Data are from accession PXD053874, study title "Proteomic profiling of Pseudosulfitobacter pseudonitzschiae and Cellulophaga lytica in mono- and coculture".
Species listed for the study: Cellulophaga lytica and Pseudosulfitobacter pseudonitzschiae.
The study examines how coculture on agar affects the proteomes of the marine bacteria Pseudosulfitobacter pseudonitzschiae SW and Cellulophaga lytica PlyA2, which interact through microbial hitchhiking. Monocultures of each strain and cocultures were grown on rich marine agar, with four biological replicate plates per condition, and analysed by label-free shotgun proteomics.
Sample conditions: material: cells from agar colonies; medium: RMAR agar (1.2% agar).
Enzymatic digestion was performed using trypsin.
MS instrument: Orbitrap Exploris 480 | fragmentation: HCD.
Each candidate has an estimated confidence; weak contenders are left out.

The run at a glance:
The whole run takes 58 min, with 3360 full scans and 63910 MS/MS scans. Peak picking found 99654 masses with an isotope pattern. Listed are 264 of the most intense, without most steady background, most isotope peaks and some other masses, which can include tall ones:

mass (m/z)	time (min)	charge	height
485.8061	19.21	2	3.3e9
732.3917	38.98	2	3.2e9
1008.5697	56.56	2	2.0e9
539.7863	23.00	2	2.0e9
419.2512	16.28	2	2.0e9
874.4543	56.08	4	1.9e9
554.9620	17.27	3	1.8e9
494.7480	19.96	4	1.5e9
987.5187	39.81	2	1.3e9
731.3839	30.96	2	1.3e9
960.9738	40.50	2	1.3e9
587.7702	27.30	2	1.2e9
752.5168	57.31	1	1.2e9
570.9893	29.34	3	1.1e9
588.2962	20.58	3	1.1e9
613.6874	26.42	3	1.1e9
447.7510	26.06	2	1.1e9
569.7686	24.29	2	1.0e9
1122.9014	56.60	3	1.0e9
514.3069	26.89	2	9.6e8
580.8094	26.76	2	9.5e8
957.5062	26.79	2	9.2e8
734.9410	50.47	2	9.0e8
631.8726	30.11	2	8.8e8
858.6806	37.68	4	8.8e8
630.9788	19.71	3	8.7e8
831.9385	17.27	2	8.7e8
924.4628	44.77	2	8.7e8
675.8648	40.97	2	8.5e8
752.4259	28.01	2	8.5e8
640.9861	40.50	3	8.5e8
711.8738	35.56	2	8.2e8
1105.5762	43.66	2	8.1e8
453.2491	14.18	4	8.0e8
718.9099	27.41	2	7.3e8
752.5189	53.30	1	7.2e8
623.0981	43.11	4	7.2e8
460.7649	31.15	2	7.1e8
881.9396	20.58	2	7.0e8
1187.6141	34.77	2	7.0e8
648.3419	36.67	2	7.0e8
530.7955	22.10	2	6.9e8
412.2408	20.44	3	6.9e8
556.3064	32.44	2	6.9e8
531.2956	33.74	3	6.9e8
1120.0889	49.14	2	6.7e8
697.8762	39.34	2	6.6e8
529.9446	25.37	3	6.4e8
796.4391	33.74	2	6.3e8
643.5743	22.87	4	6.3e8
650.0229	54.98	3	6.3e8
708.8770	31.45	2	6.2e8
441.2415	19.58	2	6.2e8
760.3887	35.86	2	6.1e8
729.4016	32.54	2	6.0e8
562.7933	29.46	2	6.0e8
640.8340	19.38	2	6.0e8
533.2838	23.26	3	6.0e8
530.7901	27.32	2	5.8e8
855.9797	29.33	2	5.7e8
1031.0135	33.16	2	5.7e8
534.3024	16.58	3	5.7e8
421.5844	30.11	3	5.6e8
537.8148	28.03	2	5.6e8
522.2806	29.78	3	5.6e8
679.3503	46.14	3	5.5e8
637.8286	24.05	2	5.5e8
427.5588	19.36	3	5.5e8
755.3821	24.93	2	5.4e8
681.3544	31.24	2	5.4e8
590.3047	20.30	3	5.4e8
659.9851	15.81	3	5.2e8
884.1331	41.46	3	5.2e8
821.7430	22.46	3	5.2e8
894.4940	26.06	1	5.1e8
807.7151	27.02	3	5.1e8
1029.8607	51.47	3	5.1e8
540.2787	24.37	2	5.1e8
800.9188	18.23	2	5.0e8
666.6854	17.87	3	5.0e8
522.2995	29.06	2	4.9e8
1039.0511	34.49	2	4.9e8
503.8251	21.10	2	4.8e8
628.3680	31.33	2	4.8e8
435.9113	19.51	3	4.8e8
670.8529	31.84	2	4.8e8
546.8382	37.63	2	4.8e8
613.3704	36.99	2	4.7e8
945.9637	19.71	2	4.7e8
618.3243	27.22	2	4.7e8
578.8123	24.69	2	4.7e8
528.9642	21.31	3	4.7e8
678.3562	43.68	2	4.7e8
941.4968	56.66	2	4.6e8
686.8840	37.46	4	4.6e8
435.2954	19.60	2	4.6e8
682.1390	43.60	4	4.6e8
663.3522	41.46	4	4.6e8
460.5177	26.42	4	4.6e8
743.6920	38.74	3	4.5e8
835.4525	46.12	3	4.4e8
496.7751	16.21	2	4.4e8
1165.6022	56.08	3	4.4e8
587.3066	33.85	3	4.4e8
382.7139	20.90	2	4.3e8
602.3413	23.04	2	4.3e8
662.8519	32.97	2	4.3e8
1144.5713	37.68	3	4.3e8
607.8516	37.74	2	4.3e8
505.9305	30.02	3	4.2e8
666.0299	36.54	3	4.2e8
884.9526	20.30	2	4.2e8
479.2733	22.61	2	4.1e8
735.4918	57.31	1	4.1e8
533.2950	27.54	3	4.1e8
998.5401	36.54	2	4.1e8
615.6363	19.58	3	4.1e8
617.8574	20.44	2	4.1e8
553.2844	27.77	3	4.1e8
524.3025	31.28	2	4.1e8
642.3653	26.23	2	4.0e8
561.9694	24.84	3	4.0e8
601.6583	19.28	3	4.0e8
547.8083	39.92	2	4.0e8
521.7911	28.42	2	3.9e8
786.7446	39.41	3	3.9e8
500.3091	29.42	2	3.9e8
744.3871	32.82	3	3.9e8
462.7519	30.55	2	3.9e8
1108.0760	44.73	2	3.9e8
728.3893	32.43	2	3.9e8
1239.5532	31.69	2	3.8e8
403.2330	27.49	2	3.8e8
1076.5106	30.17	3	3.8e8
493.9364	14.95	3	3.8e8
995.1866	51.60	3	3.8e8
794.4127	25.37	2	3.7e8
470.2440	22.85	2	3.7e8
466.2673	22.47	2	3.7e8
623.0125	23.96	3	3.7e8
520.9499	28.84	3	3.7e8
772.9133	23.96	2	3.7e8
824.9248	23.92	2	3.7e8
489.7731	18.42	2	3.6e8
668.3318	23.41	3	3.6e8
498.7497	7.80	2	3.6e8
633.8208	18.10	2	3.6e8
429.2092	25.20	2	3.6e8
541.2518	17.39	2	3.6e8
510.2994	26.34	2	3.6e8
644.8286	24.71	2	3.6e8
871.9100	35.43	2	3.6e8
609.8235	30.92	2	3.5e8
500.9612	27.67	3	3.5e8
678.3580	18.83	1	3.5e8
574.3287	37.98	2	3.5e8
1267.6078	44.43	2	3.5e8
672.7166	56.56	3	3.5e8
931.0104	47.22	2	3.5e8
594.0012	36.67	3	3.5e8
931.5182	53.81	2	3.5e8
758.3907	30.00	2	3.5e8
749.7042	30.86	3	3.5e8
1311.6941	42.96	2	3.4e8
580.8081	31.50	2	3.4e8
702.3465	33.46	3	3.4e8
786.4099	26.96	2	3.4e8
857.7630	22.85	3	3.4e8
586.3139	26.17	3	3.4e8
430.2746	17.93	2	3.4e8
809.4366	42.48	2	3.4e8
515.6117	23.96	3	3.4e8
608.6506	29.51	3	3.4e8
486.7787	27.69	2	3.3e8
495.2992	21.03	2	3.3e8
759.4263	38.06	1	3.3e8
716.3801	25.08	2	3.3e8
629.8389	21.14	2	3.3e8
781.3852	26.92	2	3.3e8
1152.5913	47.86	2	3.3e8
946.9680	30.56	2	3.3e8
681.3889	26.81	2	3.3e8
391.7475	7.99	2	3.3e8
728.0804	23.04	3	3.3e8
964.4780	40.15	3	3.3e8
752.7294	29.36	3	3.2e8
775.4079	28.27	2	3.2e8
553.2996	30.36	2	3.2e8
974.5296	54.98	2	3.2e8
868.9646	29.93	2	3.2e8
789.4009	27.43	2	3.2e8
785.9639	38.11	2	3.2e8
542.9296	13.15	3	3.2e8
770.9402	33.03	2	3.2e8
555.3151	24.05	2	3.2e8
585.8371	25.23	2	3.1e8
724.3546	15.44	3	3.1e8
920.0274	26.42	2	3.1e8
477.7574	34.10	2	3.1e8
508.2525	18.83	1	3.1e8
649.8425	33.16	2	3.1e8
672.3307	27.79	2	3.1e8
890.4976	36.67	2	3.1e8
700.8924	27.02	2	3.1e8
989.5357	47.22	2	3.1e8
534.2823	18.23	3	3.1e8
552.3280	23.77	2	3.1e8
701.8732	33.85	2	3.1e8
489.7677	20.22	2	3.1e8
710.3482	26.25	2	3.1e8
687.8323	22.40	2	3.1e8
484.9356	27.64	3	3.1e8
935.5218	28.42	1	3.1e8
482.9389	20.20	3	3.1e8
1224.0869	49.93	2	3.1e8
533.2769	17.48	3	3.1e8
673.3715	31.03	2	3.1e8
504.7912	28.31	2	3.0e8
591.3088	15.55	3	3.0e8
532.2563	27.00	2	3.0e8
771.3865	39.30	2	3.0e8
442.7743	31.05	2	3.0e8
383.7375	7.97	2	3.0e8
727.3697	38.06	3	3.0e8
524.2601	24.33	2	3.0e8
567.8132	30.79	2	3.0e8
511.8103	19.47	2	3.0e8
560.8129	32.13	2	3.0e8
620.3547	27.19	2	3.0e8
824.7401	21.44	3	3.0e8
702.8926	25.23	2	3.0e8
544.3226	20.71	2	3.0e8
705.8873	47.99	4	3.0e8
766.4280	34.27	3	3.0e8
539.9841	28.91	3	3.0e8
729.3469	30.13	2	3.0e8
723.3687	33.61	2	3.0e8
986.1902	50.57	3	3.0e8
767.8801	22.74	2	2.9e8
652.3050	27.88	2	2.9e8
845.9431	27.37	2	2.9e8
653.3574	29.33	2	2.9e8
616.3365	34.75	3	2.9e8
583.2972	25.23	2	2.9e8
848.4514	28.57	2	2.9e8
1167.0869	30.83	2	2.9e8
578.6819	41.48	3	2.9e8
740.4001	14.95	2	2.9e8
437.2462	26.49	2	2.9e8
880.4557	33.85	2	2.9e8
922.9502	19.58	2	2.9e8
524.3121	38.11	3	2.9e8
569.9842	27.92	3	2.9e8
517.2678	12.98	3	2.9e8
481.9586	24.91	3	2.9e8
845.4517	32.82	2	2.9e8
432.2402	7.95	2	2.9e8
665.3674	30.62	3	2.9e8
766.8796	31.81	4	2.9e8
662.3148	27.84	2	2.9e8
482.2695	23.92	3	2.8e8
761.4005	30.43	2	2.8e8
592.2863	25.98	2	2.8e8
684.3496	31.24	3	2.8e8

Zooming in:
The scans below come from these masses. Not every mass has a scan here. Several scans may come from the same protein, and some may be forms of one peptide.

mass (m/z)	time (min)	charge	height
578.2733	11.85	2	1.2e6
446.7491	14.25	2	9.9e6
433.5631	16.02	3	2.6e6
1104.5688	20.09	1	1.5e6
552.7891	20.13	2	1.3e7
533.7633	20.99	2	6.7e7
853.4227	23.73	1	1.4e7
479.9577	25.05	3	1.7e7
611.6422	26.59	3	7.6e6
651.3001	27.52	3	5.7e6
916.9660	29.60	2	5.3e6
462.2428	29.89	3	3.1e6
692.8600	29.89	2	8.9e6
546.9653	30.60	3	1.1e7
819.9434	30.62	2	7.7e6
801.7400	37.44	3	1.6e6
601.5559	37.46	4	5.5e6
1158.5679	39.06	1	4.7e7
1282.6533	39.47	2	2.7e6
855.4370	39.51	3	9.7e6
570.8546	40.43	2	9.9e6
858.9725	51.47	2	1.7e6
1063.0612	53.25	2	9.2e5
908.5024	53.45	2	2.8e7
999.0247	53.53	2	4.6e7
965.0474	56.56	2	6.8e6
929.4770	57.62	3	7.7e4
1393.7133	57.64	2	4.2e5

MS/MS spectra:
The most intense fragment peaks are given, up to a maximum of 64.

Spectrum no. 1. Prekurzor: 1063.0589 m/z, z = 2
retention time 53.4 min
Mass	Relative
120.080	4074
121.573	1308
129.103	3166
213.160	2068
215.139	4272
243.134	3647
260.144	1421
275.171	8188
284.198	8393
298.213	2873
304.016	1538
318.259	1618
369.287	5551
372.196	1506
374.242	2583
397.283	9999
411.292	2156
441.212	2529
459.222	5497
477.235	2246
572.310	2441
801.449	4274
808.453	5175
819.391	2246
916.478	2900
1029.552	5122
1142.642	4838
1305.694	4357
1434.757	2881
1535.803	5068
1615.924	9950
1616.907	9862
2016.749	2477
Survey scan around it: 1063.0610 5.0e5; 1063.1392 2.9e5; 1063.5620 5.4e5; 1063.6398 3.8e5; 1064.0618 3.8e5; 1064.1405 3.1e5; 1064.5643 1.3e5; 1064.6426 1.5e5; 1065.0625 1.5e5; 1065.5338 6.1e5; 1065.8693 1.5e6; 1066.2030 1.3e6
Candidate peptides:
1. EIFSITEYIIDGEQLVKQ 99%
Protein: Uncharacterized protein (Celly_3061, F0RDD6)
Annotation:
120.080: imm. F
213.160: internal LV
215.139: a2
243.134: b2
275.171: y2
372.196: b3-H2O
374.242: y3
459.222: b4-H2O
477.235: b4
572.310: b5-H2O
801.449: y7
916.478: y8
1029.552: y9
1142.642: y10
1305.694: y11
1434.757: y12
1535.803: y13

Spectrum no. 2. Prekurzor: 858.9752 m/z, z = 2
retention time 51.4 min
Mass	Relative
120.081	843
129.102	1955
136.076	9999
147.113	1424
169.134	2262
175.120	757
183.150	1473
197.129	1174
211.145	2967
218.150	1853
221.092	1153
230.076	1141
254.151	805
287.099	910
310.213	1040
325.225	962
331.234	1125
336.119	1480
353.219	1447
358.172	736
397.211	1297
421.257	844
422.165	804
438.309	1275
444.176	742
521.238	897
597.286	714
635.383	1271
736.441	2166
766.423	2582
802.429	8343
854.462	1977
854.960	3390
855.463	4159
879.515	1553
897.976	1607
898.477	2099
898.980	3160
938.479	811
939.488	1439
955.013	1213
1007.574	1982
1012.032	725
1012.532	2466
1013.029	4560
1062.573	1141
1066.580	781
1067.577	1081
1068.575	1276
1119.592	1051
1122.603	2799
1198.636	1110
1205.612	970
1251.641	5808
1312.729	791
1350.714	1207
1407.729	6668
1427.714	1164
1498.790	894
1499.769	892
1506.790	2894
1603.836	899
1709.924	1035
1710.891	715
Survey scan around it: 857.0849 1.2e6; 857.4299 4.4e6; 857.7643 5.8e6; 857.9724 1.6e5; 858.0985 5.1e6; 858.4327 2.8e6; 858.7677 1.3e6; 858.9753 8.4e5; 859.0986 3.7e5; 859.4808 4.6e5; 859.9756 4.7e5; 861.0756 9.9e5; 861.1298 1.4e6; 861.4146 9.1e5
Candidate peptides:
1. IPVGVEDQIMTLFVR 99%
Protein: Protein-L-isoaspartate O-methyltransferase (pcm, F0R9W9)
Annotation:
120.081: imm. F
175.120: y1
183.150: a2
211.145: b2
254.151: internal PVG
310.213: b3
353.219: internal PVGV
421.257: y3
597.286: internal PVGVED
635.383: y5
766.423: y6
802.429: y14 2+
879.515: y7
1007.574: y8
1122.603: y9
1251.641: y10
1350.714: y11
1407.729: y12
1506.790: y13
1603.836: y14

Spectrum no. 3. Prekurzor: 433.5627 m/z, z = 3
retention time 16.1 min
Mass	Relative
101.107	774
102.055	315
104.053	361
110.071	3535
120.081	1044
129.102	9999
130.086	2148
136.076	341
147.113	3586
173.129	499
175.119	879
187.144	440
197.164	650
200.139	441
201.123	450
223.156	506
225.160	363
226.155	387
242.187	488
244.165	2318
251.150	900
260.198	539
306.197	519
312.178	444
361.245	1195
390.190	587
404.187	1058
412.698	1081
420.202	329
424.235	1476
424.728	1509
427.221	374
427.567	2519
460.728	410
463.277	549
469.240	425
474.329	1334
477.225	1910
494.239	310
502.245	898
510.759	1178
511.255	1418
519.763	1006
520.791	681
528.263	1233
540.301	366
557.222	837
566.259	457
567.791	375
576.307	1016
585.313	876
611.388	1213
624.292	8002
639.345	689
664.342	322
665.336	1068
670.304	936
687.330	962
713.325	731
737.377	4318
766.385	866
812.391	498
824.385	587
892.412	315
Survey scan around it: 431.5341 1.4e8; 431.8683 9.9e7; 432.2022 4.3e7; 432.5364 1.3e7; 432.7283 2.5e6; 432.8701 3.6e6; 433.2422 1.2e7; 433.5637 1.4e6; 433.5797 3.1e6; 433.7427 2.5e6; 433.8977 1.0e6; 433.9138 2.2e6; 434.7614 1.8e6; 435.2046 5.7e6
Candidate peptides:
1. HLEDAFVKDPK 75%
Protein: ASCH domain protein (Celly_1664, F0RAT2), if the peptide is right
Annotation:
101.107: imm. K
102.055: imm. E
110.071: imm. H
120.081: imm. F
129.102: y1-H2O
130.086: y1-NH3
147.113: y1
223.156: a2
226.155: y2-H2O
244.165: y2
251.150: b2
528.263: b9 2+
566.259: b5
713.325: b6
812.391: b7

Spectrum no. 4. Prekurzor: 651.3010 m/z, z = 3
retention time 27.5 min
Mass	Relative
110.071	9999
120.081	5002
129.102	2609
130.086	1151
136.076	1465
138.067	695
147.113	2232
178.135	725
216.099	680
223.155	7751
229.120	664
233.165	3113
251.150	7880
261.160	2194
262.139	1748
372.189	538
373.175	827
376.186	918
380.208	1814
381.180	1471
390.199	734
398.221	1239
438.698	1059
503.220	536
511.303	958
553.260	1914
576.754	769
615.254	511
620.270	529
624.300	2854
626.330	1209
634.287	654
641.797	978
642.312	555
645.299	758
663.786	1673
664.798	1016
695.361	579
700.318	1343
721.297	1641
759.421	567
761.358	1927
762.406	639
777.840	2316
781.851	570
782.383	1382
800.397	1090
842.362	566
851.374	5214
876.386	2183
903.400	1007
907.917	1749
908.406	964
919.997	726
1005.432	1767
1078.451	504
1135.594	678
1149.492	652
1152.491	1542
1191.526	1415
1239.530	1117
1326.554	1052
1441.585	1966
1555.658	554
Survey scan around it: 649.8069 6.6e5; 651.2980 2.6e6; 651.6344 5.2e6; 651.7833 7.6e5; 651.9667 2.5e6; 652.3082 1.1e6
Candidate peptides:
1. HLFLDSSFEDHAYQDK 99%
Protein: Protein-L-isoaspartate O-methyltransferase (pcm, F0R9W9)
Annotation:
110.071: imm. H
120.081: imm. F
129.102: y1-H2O
130.086: y1-NH3
136.076: imm. Y
147.113: y1
223.155: a2
229.120: internal LD
233.165: internal LF-CO
251.150: b2
261.160: internal LF
262.139: y2
372.189: y3-H2O
373.175: y3-NH3
376.186: internal FLD
380.208: b3-H2O
381.180: y6 2+
390.199: y3
398.221: b3
438.698: y7 2+
503.220: y8 2+
511.303: b4
553.260: y4
576.754: y9 2+
620.270: y10 2+
624.300: y5
626.330: b5
645.299: prec-H2O 3+
663.786: y11 2+
664.798: b11 2+
695.361: b6-H2O
700.318: b12 2+
721.297: y12 2+
761.358: y6
777.840: y13 2+
781.851: b13 2+
782.383: b7-H2O
800.397: b7
842.362: y14-H2O 2+
851.374: y14 2+
876.386: y7
903.400: b15 2+
907.917: y15 2+
1005.432: y8
1152.491: y9
1191.526: b10
1239.530: y10
1326.554: y11
1441.585: y12

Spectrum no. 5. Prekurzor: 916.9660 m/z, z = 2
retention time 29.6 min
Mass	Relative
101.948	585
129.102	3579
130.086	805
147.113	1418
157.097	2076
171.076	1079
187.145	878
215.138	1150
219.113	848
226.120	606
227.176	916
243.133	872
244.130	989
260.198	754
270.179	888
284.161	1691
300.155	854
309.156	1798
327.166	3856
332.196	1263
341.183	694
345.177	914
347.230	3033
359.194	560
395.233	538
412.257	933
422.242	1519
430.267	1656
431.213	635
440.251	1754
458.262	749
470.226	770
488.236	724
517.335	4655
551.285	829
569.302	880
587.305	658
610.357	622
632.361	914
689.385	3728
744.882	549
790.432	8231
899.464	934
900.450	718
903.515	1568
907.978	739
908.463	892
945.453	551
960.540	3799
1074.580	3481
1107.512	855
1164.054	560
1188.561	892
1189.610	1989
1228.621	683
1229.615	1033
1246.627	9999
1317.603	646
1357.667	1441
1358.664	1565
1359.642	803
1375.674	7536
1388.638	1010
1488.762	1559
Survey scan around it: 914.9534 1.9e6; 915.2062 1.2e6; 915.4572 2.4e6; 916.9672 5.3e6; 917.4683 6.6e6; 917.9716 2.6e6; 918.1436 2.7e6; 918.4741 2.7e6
Candidate peptides:
1. KSELEFEKQEFGSFK 80%
Protein: Protein-L-isoaspartate O-methyltransferase (pcm, F0R9W9), if the peptide is right
Annotation:
129.102: y1-H2O
130.086: y1-NH3
147.113: y1
327.166: b3-H2O
345.177: b3
430.267: a4
440.251: b4-H2O
458.262: b4
551.285: b9-H2O 2+
569.302: b5-H2O
587.305: b5
744.882: y12 2+
908.463: prec-NH3 2+
1228.621: y10-H2O
1229.615: y10-NH3
1246.627: y10
1357.667: y11-H2O
1358.664: y11-NH3
1375.674: y11
1488.762: y12

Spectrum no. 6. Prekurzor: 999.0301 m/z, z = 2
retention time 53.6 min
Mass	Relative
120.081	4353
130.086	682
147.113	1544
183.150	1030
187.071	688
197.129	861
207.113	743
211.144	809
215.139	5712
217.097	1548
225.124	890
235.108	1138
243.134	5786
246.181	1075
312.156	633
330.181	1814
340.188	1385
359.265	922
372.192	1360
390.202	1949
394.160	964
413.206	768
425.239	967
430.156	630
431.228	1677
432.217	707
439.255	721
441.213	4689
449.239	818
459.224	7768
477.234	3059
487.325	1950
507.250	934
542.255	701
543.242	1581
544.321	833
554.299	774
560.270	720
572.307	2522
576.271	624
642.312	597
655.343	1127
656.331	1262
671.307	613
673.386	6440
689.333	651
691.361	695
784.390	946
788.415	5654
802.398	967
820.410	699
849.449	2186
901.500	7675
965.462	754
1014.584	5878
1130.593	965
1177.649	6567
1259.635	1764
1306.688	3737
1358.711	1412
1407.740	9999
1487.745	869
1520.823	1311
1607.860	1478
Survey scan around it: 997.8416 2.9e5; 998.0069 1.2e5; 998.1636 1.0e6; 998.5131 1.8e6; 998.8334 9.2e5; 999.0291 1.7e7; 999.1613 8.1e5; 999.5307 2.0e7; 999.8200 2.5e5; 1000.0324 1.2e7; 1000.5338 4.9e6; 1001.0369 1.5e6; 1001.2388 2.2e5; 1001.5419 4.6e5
Compared with scan 1, this peptide measures about 128.06 Da lighter. Shared peaks include scan 1's b2 and b4. Shifted by that mass: scan 1's y2 to 147.113 (y1 here), y3 to 246.181 (y2 here), y7 to 673.386 (y6 here), y8 to 788.415 (y7 here), y9 to 901.500 (y8 here).
Candidate peptides:
1. EIFSITEYIIDGEQLVK 99%
Protein: Uncharacterized protein (Celly_3061, F0RDD6)
Annotation:
120.081: imm. F
130.086: y1-NH3
147.113: y1
207.113: internal FS-CO
215.139: a2
217.097: internal FS-H2O
225.124: b2-H2O
235.108: internal FS
243.134: b2
246.181: y2
359.265: y3
372.192: b3-H2O
390.202: b3
394.160: internal TEY
430.156: internal DGEQ
449.239: a4
459.224: b4-H2O
477.234: b4
487.325: y4
572.307: b5-H2O
673.386: y6
691.361: b6
788.415: y7
802.398: b7-H2O
820.410: b7
901.500: y8
965.462: b8-H2O
1014.584: y9
1177.649: y10
1306.688: y11
1407.740: y12
1520.823: y13
1607.860: y14
Apparently also in the isolation window: GELPLEVEDLEDEVLGLK (2+), giving b2 187.071, y10 1130.593, y11 1259.635, y12 1358.711, y13 1487.745

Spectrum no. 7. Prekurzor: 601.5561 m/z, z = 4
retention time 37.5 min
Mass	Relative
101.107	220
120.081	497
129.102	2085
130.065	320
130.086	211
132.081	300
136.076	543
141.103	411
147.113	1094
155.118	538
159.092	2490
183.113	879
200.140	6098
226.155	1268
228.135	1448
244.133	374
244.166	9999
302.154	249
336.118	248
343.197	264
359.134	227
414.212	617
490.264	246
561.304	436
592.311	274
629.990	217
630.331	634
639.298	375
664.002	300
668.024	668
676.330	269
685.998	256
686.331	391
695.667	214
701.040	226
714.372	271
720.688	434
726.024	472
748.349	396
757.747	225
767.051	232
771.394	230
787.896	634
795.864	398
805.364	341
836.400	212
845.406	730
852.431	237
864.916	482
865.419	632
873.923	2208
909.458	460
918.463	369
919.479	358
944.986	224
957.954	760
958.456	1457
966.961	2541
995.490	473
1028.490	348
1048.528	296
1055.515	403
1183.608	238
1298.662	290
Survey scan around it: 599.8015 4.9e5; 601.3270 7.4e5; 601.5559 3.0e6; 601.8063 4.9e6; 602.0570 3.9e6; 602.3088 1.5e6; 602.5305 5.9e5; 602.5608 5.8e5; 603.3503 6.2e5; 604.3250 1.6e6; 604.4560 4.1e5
Candidate peptides:
1. NLWGDYLDKHLEDAFVKDPK 90%
Protein: ASCH domain protein (Celly_1664, F0RAT2)
Annotation:
101.107: imm. K
120.081: imm. F
129.102: y1-H2O
130.086: y1-NH3
136.076: imm. Y
147.113: y1
159.092: imm. W
200.140: a2
226.155: y2-H2O
228.135: b2
244.166: y2
336.118: internal GDY
343.197: internal VKD
359.134: internal WGD
414.212: b3
490.264: internal FVKD
664.002: y17 3+
720.688: b18 3+
726.024: y18 3+
771.394: y13 2+
909.458: y15 2+
919.479: y8
958.456: y16-NH3 2+
995.490: y17 2+
1048.528: y9
1298.662: y11

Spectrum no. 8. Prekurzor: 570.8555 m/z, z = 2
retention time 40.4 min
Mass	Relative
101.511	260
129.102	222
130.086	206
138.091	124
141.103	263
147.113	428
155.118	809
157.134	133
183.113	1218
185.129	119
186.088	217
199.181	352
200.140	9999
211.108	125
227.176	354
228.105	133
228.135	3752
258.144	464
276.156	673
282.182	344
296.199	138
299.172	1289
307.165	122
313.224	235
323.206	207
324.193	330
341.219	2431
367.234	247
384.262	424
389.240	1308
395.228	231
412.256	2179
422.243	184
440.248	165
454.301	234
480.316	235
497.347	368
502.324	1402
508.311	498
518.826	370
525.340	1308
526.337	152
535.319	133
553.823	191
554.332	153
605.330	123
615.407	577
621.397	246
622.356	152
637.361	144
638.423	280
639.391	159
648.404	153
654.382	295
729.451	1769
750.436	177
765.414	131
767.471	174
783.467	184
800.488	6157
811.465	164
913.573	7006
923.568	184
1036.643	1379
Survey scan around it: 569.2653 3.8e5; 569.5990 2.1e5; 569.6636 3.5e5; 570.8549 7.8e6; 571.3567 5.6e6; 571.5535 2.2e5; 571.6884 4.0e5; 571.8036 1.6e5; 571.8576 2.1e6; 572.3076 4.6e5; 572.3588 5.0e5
Candidate peptides:
1. NLLANILIEK 99%
Protein: Protein-L-isoaspartate O-methyltransferase (pcm, F0R9W9)
Annotation:
129.102: y1-H2O
130.086: y1-NH3
147.113: y1
157.134: internal LA-CO
185.129: internal LA
186.088: internal AN
199.181: internal LL-CO
200.140: a2
211.108: b2-NH3
227.176: internal LL
228.135: b2
258.144: y2-H2O
276.156: y2
299.172: internal LAN
313.224: a3
323.206: b3-H2O
324.193: b3-NH3
341.219: b3
384.262: a4
389.240: y3
395.228: b4-NH3
412.256: b4
454.301: internal NILI
502.324: y4
615.407: y5
622.356: b6-NH3
729.451: y6
783.467: y7-NH3
800.488: y7
913.573: y8

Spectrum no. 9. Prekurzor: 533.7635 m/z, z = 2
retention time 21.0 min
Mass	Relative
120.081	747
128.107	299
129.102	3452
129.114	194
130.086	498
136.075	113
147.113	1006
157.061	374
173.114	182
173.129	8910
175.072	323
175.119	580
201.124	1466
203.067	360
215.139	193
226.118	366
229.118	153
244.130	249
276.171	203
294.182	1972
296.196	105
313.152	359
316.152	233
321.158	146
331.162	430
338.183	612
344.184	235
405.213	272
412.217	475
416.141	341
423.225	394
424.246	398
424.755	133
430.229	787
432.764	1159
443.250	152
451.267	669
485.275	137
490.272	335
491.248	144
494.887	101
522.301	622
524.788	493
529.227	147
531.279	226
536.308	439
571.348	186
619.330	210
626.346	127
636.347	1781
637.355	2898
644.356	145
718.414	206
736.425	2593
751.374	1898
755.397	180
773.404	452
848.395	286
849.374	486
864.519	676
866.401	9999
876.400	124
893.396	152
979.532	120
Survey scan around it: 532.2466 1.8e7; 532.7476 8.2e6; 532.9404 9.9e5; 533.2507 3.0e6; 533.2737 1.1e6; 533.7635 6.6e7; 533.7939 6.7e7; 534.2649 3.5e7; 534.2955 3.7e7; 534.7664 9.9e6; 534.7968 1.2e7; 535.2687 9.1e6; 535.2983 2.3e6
Candidate peptides: no peptide assigned
Seems to contain ions of: SDKVTLEFK (2+), giving y1 147.113, b2 203.067, y2 294.182, b3 331.162, y3 423.225, b4 430.229, b5 531.279, y4 536.308, y5 637.355, y6 736.425, b7 773.404, y7 864.519

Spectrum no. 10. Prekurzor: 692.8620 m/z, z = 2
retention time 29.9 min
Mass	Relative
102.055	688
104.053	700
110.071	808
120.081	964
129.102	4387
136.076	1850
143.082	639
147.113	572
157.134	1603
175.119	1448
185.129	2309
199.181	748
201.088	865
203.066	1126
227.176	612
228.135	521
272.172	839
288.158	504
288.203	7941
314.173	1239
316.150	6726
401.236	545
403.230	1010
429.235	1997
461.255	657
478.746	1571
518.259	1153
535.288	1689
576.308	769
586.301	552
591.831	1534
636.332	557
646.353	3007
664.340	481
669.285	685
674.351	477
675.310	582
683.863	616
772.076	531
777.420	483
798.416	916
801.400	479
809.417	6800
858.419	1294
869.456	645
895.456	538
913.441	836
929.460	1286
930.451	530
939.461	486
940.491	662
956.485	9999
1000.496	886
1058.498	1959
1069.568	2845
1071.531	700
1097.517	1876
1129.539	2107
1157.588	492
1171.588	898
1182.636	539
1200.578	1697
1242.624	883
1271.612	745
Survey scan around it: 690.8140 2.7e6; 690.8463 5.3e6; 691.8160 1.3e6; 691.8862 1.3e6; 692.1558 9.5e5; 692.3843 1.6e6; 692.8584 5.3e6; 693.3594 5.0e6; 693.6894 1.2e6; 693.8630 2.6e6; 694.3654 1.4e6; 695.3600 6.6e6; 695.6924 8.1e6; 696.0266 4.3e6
Candidate peptides:
1. SDLLFYKDDLR 99%
Protein: Uncharacterized protein (Celly_3061, F0RDD6)
Annotation:
120.081: imm. F
136.076: imm. Y
175.119: y1
199.181: internal LL-CO
203.066: b2
227.176: internal LL
288.158: a3
288.203: y2
316.150: b3
403.230: y3
429.235: b4
478.746: y7 2+
518.259: y4
535.288: y8 2+
576.308: b5
591.831: y9 2+
646.353: y5
809.417: y6
939.461: y7-NH3
956.485: y7
1069.568: y8
1097.517: b9

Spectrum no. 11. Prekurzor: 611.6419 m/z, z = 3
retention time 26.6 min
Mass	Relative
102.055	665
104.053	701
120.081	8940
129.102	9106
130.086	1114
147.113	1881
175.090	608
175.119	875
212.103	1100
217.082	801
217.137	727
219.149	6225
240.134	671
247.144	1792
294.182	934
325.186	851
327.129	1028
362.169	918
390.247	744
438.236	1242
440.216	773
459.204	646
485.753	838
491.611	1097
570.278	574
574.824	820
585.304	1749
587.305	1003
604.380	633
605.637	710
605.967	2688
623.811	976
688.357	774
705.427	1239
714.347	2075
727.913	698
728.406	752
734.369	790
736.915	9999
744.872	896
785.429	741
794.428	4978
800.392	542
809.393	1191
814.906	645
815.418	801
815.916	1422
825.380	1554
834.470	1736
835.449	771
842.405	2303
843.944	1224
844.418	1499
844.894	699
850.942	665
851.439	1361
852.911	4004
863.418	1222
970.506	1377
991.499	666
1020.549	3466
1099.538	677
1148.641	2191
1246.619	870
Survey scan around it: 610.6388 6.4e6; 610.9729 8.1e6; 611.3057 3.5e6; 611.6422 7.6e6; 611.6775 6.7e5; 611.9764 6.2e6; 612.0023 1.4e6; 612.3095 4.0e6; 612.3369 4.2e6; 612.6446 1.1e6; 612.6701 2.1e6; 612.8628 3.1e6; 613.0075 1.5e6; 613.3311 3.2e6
Candidate peptides:
1. KSELEFEKQEFGSFK 99%
Protein: Protein-L-isoaspartate O-methyltransferase (pcm, F0R9W9)
Annotation:
102.055: imm. E
120.081: imm. F
129.102: y1-H2O
130.086: y1-NH3
147.113: y1
294.182: y2
438.236: y4
485.753: y8 2+
570.278: b5-NH3
585.304: y5
587.305: b5
605.637: prec-H2O 3+
605.967: prec-NH3 3+
623.811: y10 2+
714.347: y6
734.369: b6
744.872: y12 2+
800.392: y13-H2O 2+
809.393: y13 2+
825.380: y7-NH3
842.405: y7
852.911: y14 2+
863.418: b7
970.506: y8
1099.538: y9
1246.619: y10

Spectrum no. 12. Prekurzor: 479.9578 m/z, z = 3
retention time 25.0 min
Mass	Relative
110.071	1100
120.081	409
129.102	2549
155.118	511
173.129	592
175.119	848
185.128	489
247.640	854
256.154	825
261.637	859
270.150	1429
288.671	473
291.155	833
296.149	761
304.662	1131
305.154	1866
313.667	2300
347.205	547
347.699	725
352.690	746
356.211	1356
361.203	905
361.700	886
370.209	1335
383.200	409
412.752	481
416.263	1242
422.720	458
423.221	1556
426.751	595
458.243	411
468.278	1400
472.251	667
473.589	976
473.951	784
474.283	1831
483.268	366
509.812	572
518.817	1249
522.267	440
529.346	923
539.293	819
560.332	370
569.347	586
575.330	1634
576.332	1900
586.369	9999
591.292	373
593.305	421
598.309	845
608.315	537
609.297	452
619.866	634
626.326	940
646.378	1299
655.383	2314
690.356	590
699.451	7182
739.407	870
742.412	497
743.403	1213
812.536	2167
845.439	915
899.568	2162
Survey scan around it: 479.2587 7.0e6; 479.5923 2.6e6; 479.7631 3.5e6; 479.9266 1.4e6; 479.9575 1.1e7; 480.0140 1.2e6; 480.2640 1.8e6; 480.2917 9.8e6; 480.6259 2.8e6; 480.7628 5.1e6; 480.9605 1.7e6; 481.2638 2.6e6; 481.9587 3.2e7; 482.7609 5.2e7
Candidate peptides:
1. KATTHSLLGLQLR 99%
Protein: ASCH domain protein (Celly_1664, F0RAT2)
Annotation:
110.071: imm. H
175.119: y1
261.637: b5-NH3 2+
270.150: b5 2+
304.662: b6-H2O 2+
305.154: b6-NH3 2+
313.667: b6 2+
361.203: b7-H2O 2+
361.700: b7-NH3 2+
370.209: b7 2+
416.263: y3
426.751: b8 2+
473.951: prec-H2O 3+
474.283: prec-NH3 3+
509.812: y9-H2O 2+
518.817: y9 2+
522.267: b5-NH3
529.346: y4
539.293: b5
560.332: y10-H2O 2+
569.347: y10 2+
586.369: y5
608.315: b6-H2O
609.297: b6-NH3
619.866: y11 2+
626.326: b6
646.378: y12-H2O 2+
655.383: y12 2+
699.451: y6
739.407: b7
812.536: y7
899.568: y8

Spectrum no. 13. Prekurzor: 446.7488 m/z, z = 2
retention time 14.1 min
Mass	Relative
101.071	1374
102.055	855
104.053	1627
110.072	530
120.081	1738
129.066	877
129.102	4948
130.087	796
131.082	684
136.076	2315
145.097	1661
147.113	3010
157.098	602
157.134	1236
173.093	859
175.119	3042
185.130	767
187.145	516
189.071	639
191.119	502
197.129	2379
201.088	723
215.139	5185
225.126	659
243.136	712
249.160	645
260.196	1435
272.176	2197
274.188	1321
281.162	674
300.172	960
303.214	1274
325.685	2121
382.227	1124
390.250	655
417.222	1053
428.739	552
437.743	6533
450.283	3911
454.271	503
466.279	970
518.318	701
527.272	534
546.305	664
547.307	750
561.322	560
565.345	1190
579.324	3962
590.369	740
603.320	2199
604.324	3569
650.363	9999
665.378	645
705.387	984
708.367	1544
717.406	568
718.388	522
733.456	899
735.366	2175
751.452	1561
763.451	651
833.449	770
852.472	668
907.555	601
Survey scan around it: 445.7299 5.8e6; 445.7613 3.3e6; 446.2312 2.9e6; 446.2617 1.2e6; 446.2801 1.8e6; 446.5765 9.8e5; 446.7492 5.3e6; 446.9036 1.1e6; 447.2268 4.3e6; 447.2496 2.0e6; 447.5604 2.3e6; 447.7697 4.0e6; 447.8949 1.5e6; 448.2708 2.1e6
Candidate peptides:
1. ELAEFKR 99%
Protein: ASCH domain protein (Celly_1664, F0RAT2)
Annotation:
102.055: a1
120.081: imm. F
157.134: internal LA-CO
173.093: internal AE-CO
175.119: y1
185.130: internal LA
201.088: internal AE
215.139: a2
225.126: b2-H2O
243.136: b2
281.162: y4-H2O 2+
303.214: y2
325.685: y5 2+
382.227: y6 2+
437.743: prec-H2O 2+
450.283: y3
561.322: y4-H2O
579.324: y4
650.363: y5
763.451: y6

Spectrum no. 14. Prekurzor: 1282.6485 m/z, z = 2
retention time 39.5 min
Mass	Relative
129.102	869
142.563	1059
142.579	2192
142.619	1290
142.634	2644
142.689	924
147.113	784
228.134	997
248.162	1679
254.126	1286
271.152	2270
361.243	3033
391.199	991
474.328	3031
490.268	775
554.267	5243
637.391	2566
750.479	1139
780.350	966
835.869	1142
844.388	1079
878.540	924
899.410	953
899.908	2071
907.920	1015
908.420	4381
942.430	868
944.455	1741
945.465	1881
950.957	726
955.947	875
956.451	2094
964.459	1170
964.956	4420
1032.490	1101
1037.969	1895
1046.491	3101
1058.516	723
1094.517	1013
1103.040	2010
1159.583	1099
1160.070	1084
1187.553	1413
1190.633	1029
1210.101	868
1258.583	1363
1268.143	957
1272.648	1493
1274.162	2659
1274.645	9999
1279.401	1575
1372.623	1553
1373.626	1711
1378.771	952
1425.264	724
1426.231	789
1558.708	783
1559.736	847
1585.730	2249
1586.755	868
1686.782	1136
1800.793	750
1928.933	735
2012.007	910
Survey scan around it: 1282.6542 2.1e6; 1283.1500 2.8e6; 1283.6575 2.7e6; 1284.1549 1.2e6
Candidate peptides:
1. NRPADNYINEANWQQLYLLTK 99%
Protein: Uncharacterized protein (Celly_3061, F0RDD6)
Annotation:
129.102: y1-H2O
147.113: y1
248.162: y2
254.126: b2-NH3
271.152: b2
361.243: y3
391.199: internal NYI
474.328: y4
554.267: b5
637.391: y5
750.479: y6
878.540: y7
899.410: b15-NH3 2+
907.920: b15 2+
944.455: b8
945.465: b8 isotope
955.947: b16-NH3 2+
964.459: b16 2+
1058.516: b9
1187.553: b10
1258.583: b11
1372.623: b12
1373.626: b12 isotope
1558.708: b13
1686.782: b14

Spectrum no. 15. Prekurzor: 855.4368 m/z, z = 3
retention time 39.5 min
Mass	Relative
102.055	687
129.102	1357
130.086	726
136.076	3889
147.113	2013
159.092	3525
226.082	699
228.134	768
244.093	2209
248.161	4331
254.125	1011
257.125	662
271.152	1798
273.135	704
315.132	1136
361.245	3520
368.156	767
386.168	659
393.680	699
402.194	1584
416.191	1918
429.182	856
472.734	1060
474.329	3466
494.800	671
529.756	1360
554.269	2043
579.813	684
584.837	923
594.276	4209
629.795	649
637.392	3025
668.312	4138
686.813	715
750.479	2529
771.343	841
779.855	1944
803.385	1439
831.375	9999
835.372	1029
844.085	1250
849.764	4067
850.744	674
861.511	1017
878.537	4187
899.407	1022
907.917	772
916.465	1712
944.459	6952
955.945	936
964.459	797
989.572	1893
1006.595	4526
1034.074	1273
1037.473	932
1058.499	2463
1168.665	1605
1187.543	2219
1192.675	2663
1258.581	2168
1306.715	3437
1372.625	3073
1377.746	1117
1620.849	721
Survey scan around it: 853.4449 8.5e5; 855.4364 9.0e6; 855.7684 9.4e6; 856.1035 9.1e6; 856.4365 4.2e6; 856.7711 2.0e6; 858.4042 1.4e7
Same neutral mass as scan 14, in a different charge state and at about the same time. Recurring here: scan 14's b16 2+, y1, y2, y3, y4, y5, y6 and y7.
Candidate peptides:
1. NRPADNYINEANWQQLYLLTK 99%
Protein: Uncharacterized protein (Celly_3061, F0RDD6)
Annotation:
102.055: imm. E
129.102: y1-H2O
130.086: y1-NH3
136.076: imm. Y
147.113: y1
159.092: imm. W
226.082: internal NE-H2O
228.134: internal IN
244.093: internal NE
248.161: y2
254.125: b2-NH3
257.125: internal QQ
271.152: b2
315.132: internal NEA
361.245: y3
416.191: b7 2+
472.734: b8 2+
474.329: y4
494.800: y8-H2O 2+
529.756: b9 2+
554.269: b5
594.276: b10 2+
629.795: b11 2+
637.392: y5
668.312: b6
686.813: b12 2+
750.479: y6
771.343: b13-NH3 2+
779.855: b13 2+
803.385: a7
831.375: b7
835.372: b14-NH3 2+
849.764: prec-NH3 3+
861.511: y7-NH3
878.537: y7
899.407: b15-NH3 2+
907.917: b15 2+
916.465: a8
944.459: b8
955.945: b16-NH3 2+
964.459: b16 2+
989.572: y8-NH3
1006.595: y8
1037.473: b17-NH3 2+
1058.499: b9
1187.543: b10
1192.675: y9
1258.581: b11
1306.715: y10
1372.625: b12
1377.746: y11
1620.849: y13

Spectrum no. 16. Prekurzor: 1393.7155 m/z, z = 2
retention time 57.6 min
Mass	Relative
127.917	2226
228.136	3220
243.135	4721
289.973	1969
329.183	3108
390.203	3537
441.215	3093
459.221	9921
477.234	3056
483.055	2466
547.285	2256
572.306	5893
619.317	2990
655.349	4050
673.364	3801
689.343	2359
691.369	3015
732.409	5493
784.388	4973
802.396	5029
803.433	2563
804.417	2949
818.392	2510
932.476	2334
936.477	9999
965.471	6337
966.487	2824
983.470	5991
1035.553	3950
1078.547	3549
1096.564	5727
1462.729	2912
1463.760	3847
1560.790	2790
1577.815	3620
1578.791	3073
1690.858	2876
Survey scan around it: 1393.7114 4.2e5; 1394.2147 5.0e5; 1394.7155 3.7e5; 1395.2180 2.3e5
Compared with scan 1, this peptide measures about 661.31 Da heavier. The peaks in common include scan 1's b2 and b4. Shifted by that mass: that scan's y2 to 936.477 (y8 here), y3 to 1035.553 (y9 here), y9 to 1690.858 (y15 here).
Candidate peptides:
1. EIFSITEYIIDGEQLVKQFTNLAD 90%
Protein: Uncharacterized protein (Celly_3061, F0RDD6)
Annotation:
228.136: internal NL
243.135: b2
329.183: internal TNL
390.203: b3
459.221: b4-H2O
477.234: b4
572.306: b5-H2O
673.364: b6-H2O
691.369: b6
802.396: b7-H2O
936.477: y8
965.471: b8-H2O
983.470: b8
1035.553: y9
1078.547: b9-H2O
1096.564: b9
1462.729: y13
1690.858: y15

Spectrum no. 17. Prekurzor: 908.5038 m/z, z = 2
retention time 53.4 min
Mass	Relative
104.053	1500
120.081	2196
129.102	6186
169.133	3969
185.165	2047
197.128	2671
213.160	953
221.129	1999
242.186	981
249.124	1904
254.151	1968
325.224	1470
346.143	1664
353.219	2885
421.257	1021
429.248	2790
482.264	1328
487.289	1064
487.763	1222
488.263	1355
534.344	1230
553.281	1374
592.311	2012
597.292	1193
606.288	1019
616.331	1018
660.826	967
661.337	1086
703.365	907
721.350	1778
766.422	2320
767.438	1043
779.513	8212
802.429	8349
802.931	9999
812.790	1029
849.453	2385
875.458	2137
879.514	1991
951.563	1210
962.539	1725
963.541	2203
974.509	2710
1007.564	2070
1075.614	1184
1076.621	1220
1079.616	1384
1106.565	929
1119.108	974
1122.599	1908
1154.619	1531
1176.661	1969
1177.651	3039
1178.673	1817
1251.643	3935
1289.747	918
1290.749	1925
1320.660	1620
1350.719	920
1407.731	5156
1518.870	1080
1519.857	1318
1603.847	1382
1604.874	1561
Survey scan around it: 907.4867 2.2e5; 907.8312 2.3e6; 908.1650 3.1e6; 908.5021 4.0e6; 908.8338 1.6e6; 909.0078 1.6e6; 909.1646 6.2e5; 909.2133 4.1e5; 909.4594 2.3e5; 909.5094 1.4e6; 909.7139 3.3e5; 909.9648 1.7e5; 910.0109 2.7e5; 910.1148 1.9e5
Compared with scan 2, this peptide measures about 99.06 Da heavier. Shared peaks include scan 2's y7, y8, y9, y10, y11, y12, y14 and y14 2+.
Candidate peptides:
1. VIPVGVEDQIMTLFVR 99%
Protein: Protein-L-isoaspartate O-methyltransferase (pcm, F0R9W9)
Annotation:
104.053: imm. M
120.081: imm. F
185.165: a2
213.160: b2
254.151: internal PVG
353.219: internal PVGV
421.257: y3
482.264: internal PVGVE
534.344: y4
597.292: internal PVGVED
766.422: y6
802.429: y14 2+
802.931: y14 2+ isotope
879.514: y7
1007.564: y8
1122.599: y9
1251.643: y10
1350.719: y11
1407.731: y12
1603.847: y14

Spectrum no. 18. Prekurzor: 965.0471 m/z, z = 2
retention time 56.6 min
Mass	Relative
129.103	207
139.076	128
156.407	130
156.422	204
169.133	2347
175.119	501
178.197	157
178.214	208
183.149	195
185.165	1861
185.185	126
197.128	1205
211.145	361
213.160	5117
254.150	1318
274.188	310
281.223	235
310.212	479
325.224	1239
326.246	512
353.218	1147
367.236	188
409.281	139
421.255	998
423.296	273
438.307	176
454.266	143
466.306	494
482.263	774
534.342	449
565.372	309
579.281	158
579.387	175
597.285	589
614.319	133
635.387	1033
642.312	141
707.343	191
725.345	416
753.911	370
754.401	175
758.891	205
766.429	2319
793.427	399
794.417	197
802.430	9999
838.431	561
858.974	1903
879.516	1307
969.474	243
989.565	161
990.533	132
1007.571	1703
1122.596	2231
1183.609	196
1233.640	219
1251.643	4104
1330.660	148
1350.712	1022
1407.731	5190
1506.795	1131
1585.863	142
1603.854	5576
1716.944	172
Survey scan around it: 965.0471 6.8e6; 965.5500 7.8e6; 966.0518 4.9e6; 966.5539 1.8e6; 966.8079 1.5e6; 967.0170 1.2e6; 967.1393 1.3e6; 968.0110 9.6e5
Against scan 17, the neutral mass is about 113.09 Da heavier. Shared peaks include that scan's y7, y8, y9, y10, y11, y12, y14 and y14 2+. Shifted by that mass: scan 17's b2 to 326.246 (b3 here).
Candidate peptides:
1. LVIPVGVEDQIMTLFVR 99%
Protein: Protein-L-isoaspartate O-methyltransferase (pcm, F0R9W9)
Annotation:
169.133: internal PV-CO
175.119: y1
183.149: internal IP-CO
185.165: a2
197.128: internal PV
211.145: internal IP
213.160: b2
254.150: internal PVG
274.188: y2
310.212: internal VIP
326.246: b3
353.218: internal PVGV
367.236: internal IPVG
409.281: internal VIPV
421.255: y3
423.296: b4
482.263: internal PVGVE
534.342: y4
579.387: b6
597.285: internal PVGVED
635.387: y5
753.911: y13 2+
766.429: y6
793.427: y14-H2O 2+
802.430: y14 2+
858.974: y15 2+
879.516: y7
989.565: y8-H2O
1007.571: y8
1122.596: y9
1233.640: y10-H2O
1251.643: y10
1350.712: y11
1407.731: y12
1506.795: y13
1603.854: y14
1716.944: y15

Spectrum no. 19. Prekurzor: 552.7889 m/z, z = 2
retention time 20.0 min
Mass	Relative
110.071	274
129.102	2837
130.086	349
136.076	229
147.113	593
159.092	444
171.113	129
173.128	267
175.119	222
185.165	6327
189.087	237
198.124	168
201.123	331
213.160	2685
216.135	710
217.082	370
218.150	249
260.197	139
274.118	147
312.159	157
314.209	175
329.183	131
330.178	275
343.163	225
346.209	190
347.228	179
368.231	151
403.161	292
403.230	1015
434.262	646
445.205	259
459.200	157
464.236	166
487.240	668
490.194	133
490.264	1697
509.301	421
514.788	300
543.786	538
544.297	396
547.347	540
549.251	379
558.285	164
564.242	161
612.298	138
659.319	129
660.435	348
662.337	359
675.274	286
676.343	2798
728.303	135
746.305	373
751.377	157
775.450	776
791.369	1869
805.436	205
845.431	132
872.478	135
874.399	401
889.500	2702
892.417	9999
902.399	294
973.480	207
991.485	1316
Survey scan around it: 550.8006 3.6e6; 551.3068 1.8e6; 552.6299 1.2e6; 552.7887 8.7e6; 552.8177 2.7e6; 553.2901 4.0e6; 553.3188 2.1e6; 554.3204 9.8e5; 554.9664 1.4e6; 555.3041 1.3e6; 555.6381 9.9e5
Candidate peptides:
1. IVTDWSGQAK 99%
Protein: ASCH domain protein (Celly_1664, F0RAT2)
Annotation:
129.102: y1-H2O
130.086: y1-NH3
147.113: y1
159.092: imm. W
185.165: a2
189.087: internal TD-CO
201.123: y2-NH3
213.160: b2
217.082: internal TD
218.150: y2
274.118: internal WS
314.209: b3
329.183: y3-NH3
346.209: y3
403.161: internal TDW
403.230: y4
459.200: internal WSGQ
487.240: y9-H2O 2+
490.194: internal TDWS
490.264: y5
543.786: prec-H2O 2+
659.319: y6-NH3
676.343: y6
791.369: y7
874.399: y8-H2O
892.417: y8
973.480: y9-H2O
991.485: y9

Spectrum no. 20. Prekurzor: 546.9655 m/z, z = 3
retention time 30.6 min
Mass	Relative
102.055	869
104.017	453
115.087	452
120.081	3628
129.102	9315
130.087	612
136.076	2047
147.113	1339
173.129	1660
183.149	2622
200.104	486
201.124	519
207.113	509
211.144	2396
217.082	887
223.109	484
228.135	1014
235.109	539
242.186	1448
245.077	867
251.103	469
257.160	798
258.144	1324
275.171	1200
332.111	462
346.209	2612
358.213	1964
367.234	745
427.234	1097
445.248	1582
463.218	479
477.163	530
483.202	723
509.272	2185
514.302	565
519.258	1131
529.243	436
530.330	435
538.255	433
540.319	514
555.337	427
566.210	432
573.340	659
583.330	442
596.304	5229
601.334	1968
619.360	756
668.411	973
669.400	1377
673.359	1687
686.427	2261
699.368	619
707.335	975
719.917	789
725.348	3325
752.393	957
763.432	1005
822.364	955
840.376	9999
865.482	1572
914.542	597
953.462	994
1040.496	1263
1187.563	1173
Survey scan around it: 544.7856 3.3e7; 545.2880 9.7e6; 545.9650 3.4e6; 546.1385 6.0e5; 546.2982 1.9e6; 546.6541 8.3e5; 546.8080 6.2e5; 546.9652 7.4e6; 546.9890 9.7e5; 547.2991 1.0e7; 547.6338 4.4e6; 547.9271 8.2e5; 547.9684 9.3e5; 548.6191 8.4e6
Candidate peptides:
1. LKPLFSIDESYAQK 99%
Protein: ASCH domain protein (Celly_1664, F0RAT2)
Annotation:
102.055: imm. E
120.081: imm. F
129.102: y1-H2O
130.087: y1-NH3
136.076: imm. Y
147.113: y1
173.129: internal SI-CO
183.149: internal PL-CO
200.104: internal AQ
201.124: internal SI
207.113: internal FS-CO
211.144: internal PL
217.082: internal ES
223.109: internal SY-CO
235.109: internal FS
242.186: b2
245.077: internal DE
251.103: internal SY
257.160: y2-H2O
258.144: y2-NH3
275.171: y2
332.111: internal DES
346.209: y3
358.213: internal PLF
445.248: internal PLFS
463.218: internal FSID
509.272: y4
596.304: y5
668.411: b6-H2O
669.400: b6-NH3
673.359: internal PLFSID
686.427: b6
707.335: y6-H2O
725.348: y6
822.364: y7-H2O
840.376: y7
914.542: b8
953.462: y8
1040.496: y9
1187.563: y10

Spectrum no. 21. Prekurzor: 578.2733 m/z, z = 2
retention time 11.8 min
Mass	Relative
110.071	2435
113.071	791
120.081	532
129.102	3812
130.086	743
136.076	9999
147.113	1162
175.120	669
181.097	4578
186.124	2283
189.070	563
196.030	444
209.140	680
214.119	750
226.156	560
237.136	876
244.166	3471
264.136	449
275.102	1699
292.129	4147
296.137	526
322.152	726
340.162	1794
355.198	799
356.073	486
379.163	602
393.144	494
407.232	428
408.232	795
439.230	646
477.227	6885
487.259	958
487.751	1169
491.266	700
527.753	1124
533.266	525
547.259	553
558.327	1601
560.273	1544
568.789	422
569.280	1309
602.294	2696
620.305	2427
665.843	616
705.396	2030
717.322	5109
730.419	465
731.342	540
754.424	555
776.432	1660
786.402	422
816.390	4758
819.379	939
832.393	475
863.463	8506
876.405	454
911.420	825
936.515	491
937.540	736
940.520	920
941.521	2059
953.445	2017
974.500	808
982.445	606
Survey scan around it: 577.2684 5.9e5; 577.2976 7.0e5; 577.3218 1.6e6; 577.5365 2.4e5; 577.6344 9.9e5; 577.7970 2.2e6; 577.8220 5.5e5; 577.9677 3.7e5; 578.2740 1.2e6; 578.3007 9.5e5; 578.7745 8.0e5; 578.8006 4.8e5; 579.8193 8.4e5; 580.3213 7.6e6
Candidate peptides:
1. TTHVDYYTR 90%
Protein: ASCH domain protein (Celly_1664, F0RAT2)
Annotation:
110.071: imm. H
136.076: imm. Y
175.120: y1
322.152: b3-H2O
340.162: b3
439.230: b4
477.227: y7 2+
527.753: y8 2+
602.294: y4
717.322: b6
816.390: y6
953.445: y7
Apparently also in the isolation window: YQSAFGKEPK (2+), giving y1 147.113, y2 244.166, b2 292.129, b3 379.163, y5 558.327, y6 705.396, y7 776.432, y8 863.463

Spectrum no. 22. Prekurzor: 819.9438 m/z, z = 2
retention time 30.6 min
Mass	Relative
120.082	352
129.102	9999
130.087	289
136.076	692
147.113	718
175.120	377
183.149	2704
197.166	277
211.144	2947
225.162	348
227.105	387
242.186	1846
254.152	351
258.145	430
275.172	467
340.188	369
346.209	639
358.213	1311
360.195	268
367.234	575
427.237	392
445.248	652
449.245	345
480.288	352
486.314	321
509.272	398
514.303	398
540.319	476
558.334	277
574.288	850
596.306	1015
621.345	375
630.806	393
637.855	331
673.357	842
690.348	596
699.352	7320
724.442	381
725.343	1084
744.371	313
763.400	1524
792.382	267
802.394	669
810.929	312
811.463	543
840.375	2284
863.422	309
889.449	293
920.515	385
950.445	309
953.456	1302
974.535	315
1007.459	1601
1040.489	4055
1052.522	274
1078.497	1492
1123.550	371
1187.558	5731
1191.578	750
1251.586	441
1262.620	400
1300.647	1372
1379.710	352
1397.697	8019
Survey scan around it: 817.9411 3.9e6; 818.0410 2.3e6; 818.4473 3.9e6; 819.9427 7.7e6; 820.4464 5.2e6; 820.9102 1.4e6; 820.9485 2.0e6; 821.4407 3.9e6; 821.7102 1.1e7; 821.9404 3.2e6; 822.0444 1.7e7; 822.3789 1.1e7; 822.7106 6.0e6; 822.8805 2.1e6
Same neutral mass as scan 20, in a different charge state and at about the same time. The peaks in common include scan 20's y3, y4, y5, y6, y7, y8, y9 and y10.
Candidate peptides:
1. LKPLFSIDESYAQK 99%
Protein: ASCH domain protein (Celly_1664, F0RAT2)
Annotation:
120.082: imm. F
129.102: y1-H2O
130.087: y1-NH3
136.076: imm. Y
147.113: y1
183.149: internal PL-CO
211.144: internal PL
225.162: b2-NH3
242.186: b2
258.145: y2-NH3
275.172: y2
346.209: y3
358.213: internal PLF
445.248: internal PLFS
509.272: y4
558.334: internal PLFSI
596.306: y5
673.357: internal PLFSID
690.348: y12-H2O 2+
699.352: y12 2+
725.343: y6
763.400: y13 2+
810.929: prec-H2O 2+
840.375: y7
953.456: y8
1040.489: y9
1187.558: y10
1300.647: y11
1397.697: y12

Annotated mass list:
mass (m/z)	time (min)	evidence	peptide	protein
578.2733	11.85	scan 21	TTHVDYYTR	ASCH domain protein (F0RAT2)
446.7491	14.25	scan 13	ELAEFKR	ASCH domain protein (F0RAT2)
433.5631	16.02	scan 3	HLEDAFVKDPK (uncertain)	ASCH domain protein (F0RAT2), if the peptide is right
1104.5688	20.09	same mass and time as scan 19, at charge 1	IVTDWSGQAK	ASCH domain protein (F0RAT2)
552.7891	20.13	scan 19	IVTDWSGQAK	ASCH domain protein (F0RAT2)
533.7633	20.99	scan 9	unknown	-
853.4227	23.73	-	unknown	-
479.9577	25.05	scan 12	KATTHSLLGLQLR	ASCH domain protein (F0RAT2)
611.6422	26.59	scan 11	KSELEFEKQEFGSFK	pcm
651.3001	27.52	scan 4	HLFLDSSFEDHAYQDK	pcm
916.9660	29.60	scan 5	KSELEFEKQEFGSFK (uncertain)	pcm, if the peptide is right
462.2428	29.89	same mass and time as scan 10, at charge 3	SDLLFYKDDLR	Uncharacterized protein (F0RDD6)
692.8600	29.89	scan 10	SDLLFYKDDLR	Uncharacterized protein (F0RDD6)
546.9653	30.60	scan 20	LKPLFSIDESYAQK	ASCH domain protein (F0RAT2)
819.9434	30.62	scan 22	LKPLFSIDESYAQK	ASCH domain protein (F0RAT2)
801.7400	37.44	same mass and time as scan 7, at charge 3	NLWGDYLDKHLEDAFVKDPK	ASCH domain protein (F0RAT2)
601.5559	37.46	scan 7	NLWGDYLDKHLEDAFVKDPK	ASCH domain protein (F0RAT2)
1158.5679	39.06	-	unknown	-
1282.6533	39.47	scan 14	NRPADNYINEANWQQLYLLTK	Uncharacterized protein (F0RDD6)
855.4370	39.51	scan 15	NRPADNYINEANWQQLYLLTK	Uncharacterized protein (F0RDD6)
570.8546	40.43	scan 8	NLLANILIEK	pcm
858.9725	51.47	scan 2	IPVGVEDQIMTLFVR	pcm
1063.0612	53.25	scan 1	EIFSITEYIIDGEQLVKQ	Uncharacterized protein (F0RDD6)
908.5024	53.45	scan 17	VIPVGVEDQIMTLFVR	pcm
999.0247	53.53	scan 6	EIFSITEYIIDGEQLVK	Uncharacterized protein (F0RDD6)
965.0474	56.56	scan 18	LVIPVGVEDQIMTLFVR	pcm
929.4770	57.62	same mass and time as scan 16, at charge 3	EIFSITEYIIDGEQLVKQFTNLAD	Uncharacterized protein (F0RDD6)
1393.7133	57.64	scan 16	EIFSITEYIIDGEQLVKQFTNLAD	Uncharacterized protein (F0RDD6)

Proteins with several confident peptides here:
- Scans 1, 6, 10, 14, 15 and 16: 5 peptides of Uncharacterized protein (Celly_3061, F0RDD6). These scans cover residues 6-26, 30-40 and 129-152 of its 152 residues.
- Scans 2, 4, 8, 11, 17 and 18: 6 peptides of Protein-L-isoaspartate O-methyltransferase (pcm, F0R9W9). These scans cover residues 12-21, 38-53 and 173-204 of its 213 residues. Scan 5 may belong here too.
- Scans 7, 12, 13, 19, 20, 21 and 22: 6 peptides of ASCH domain protein (Celly_1664, F0RAT2). These scans cover residues 9-28, 52-64, 76-85, 95-108 and 121-136 of its 153 residues. Scan 3 may belong here too.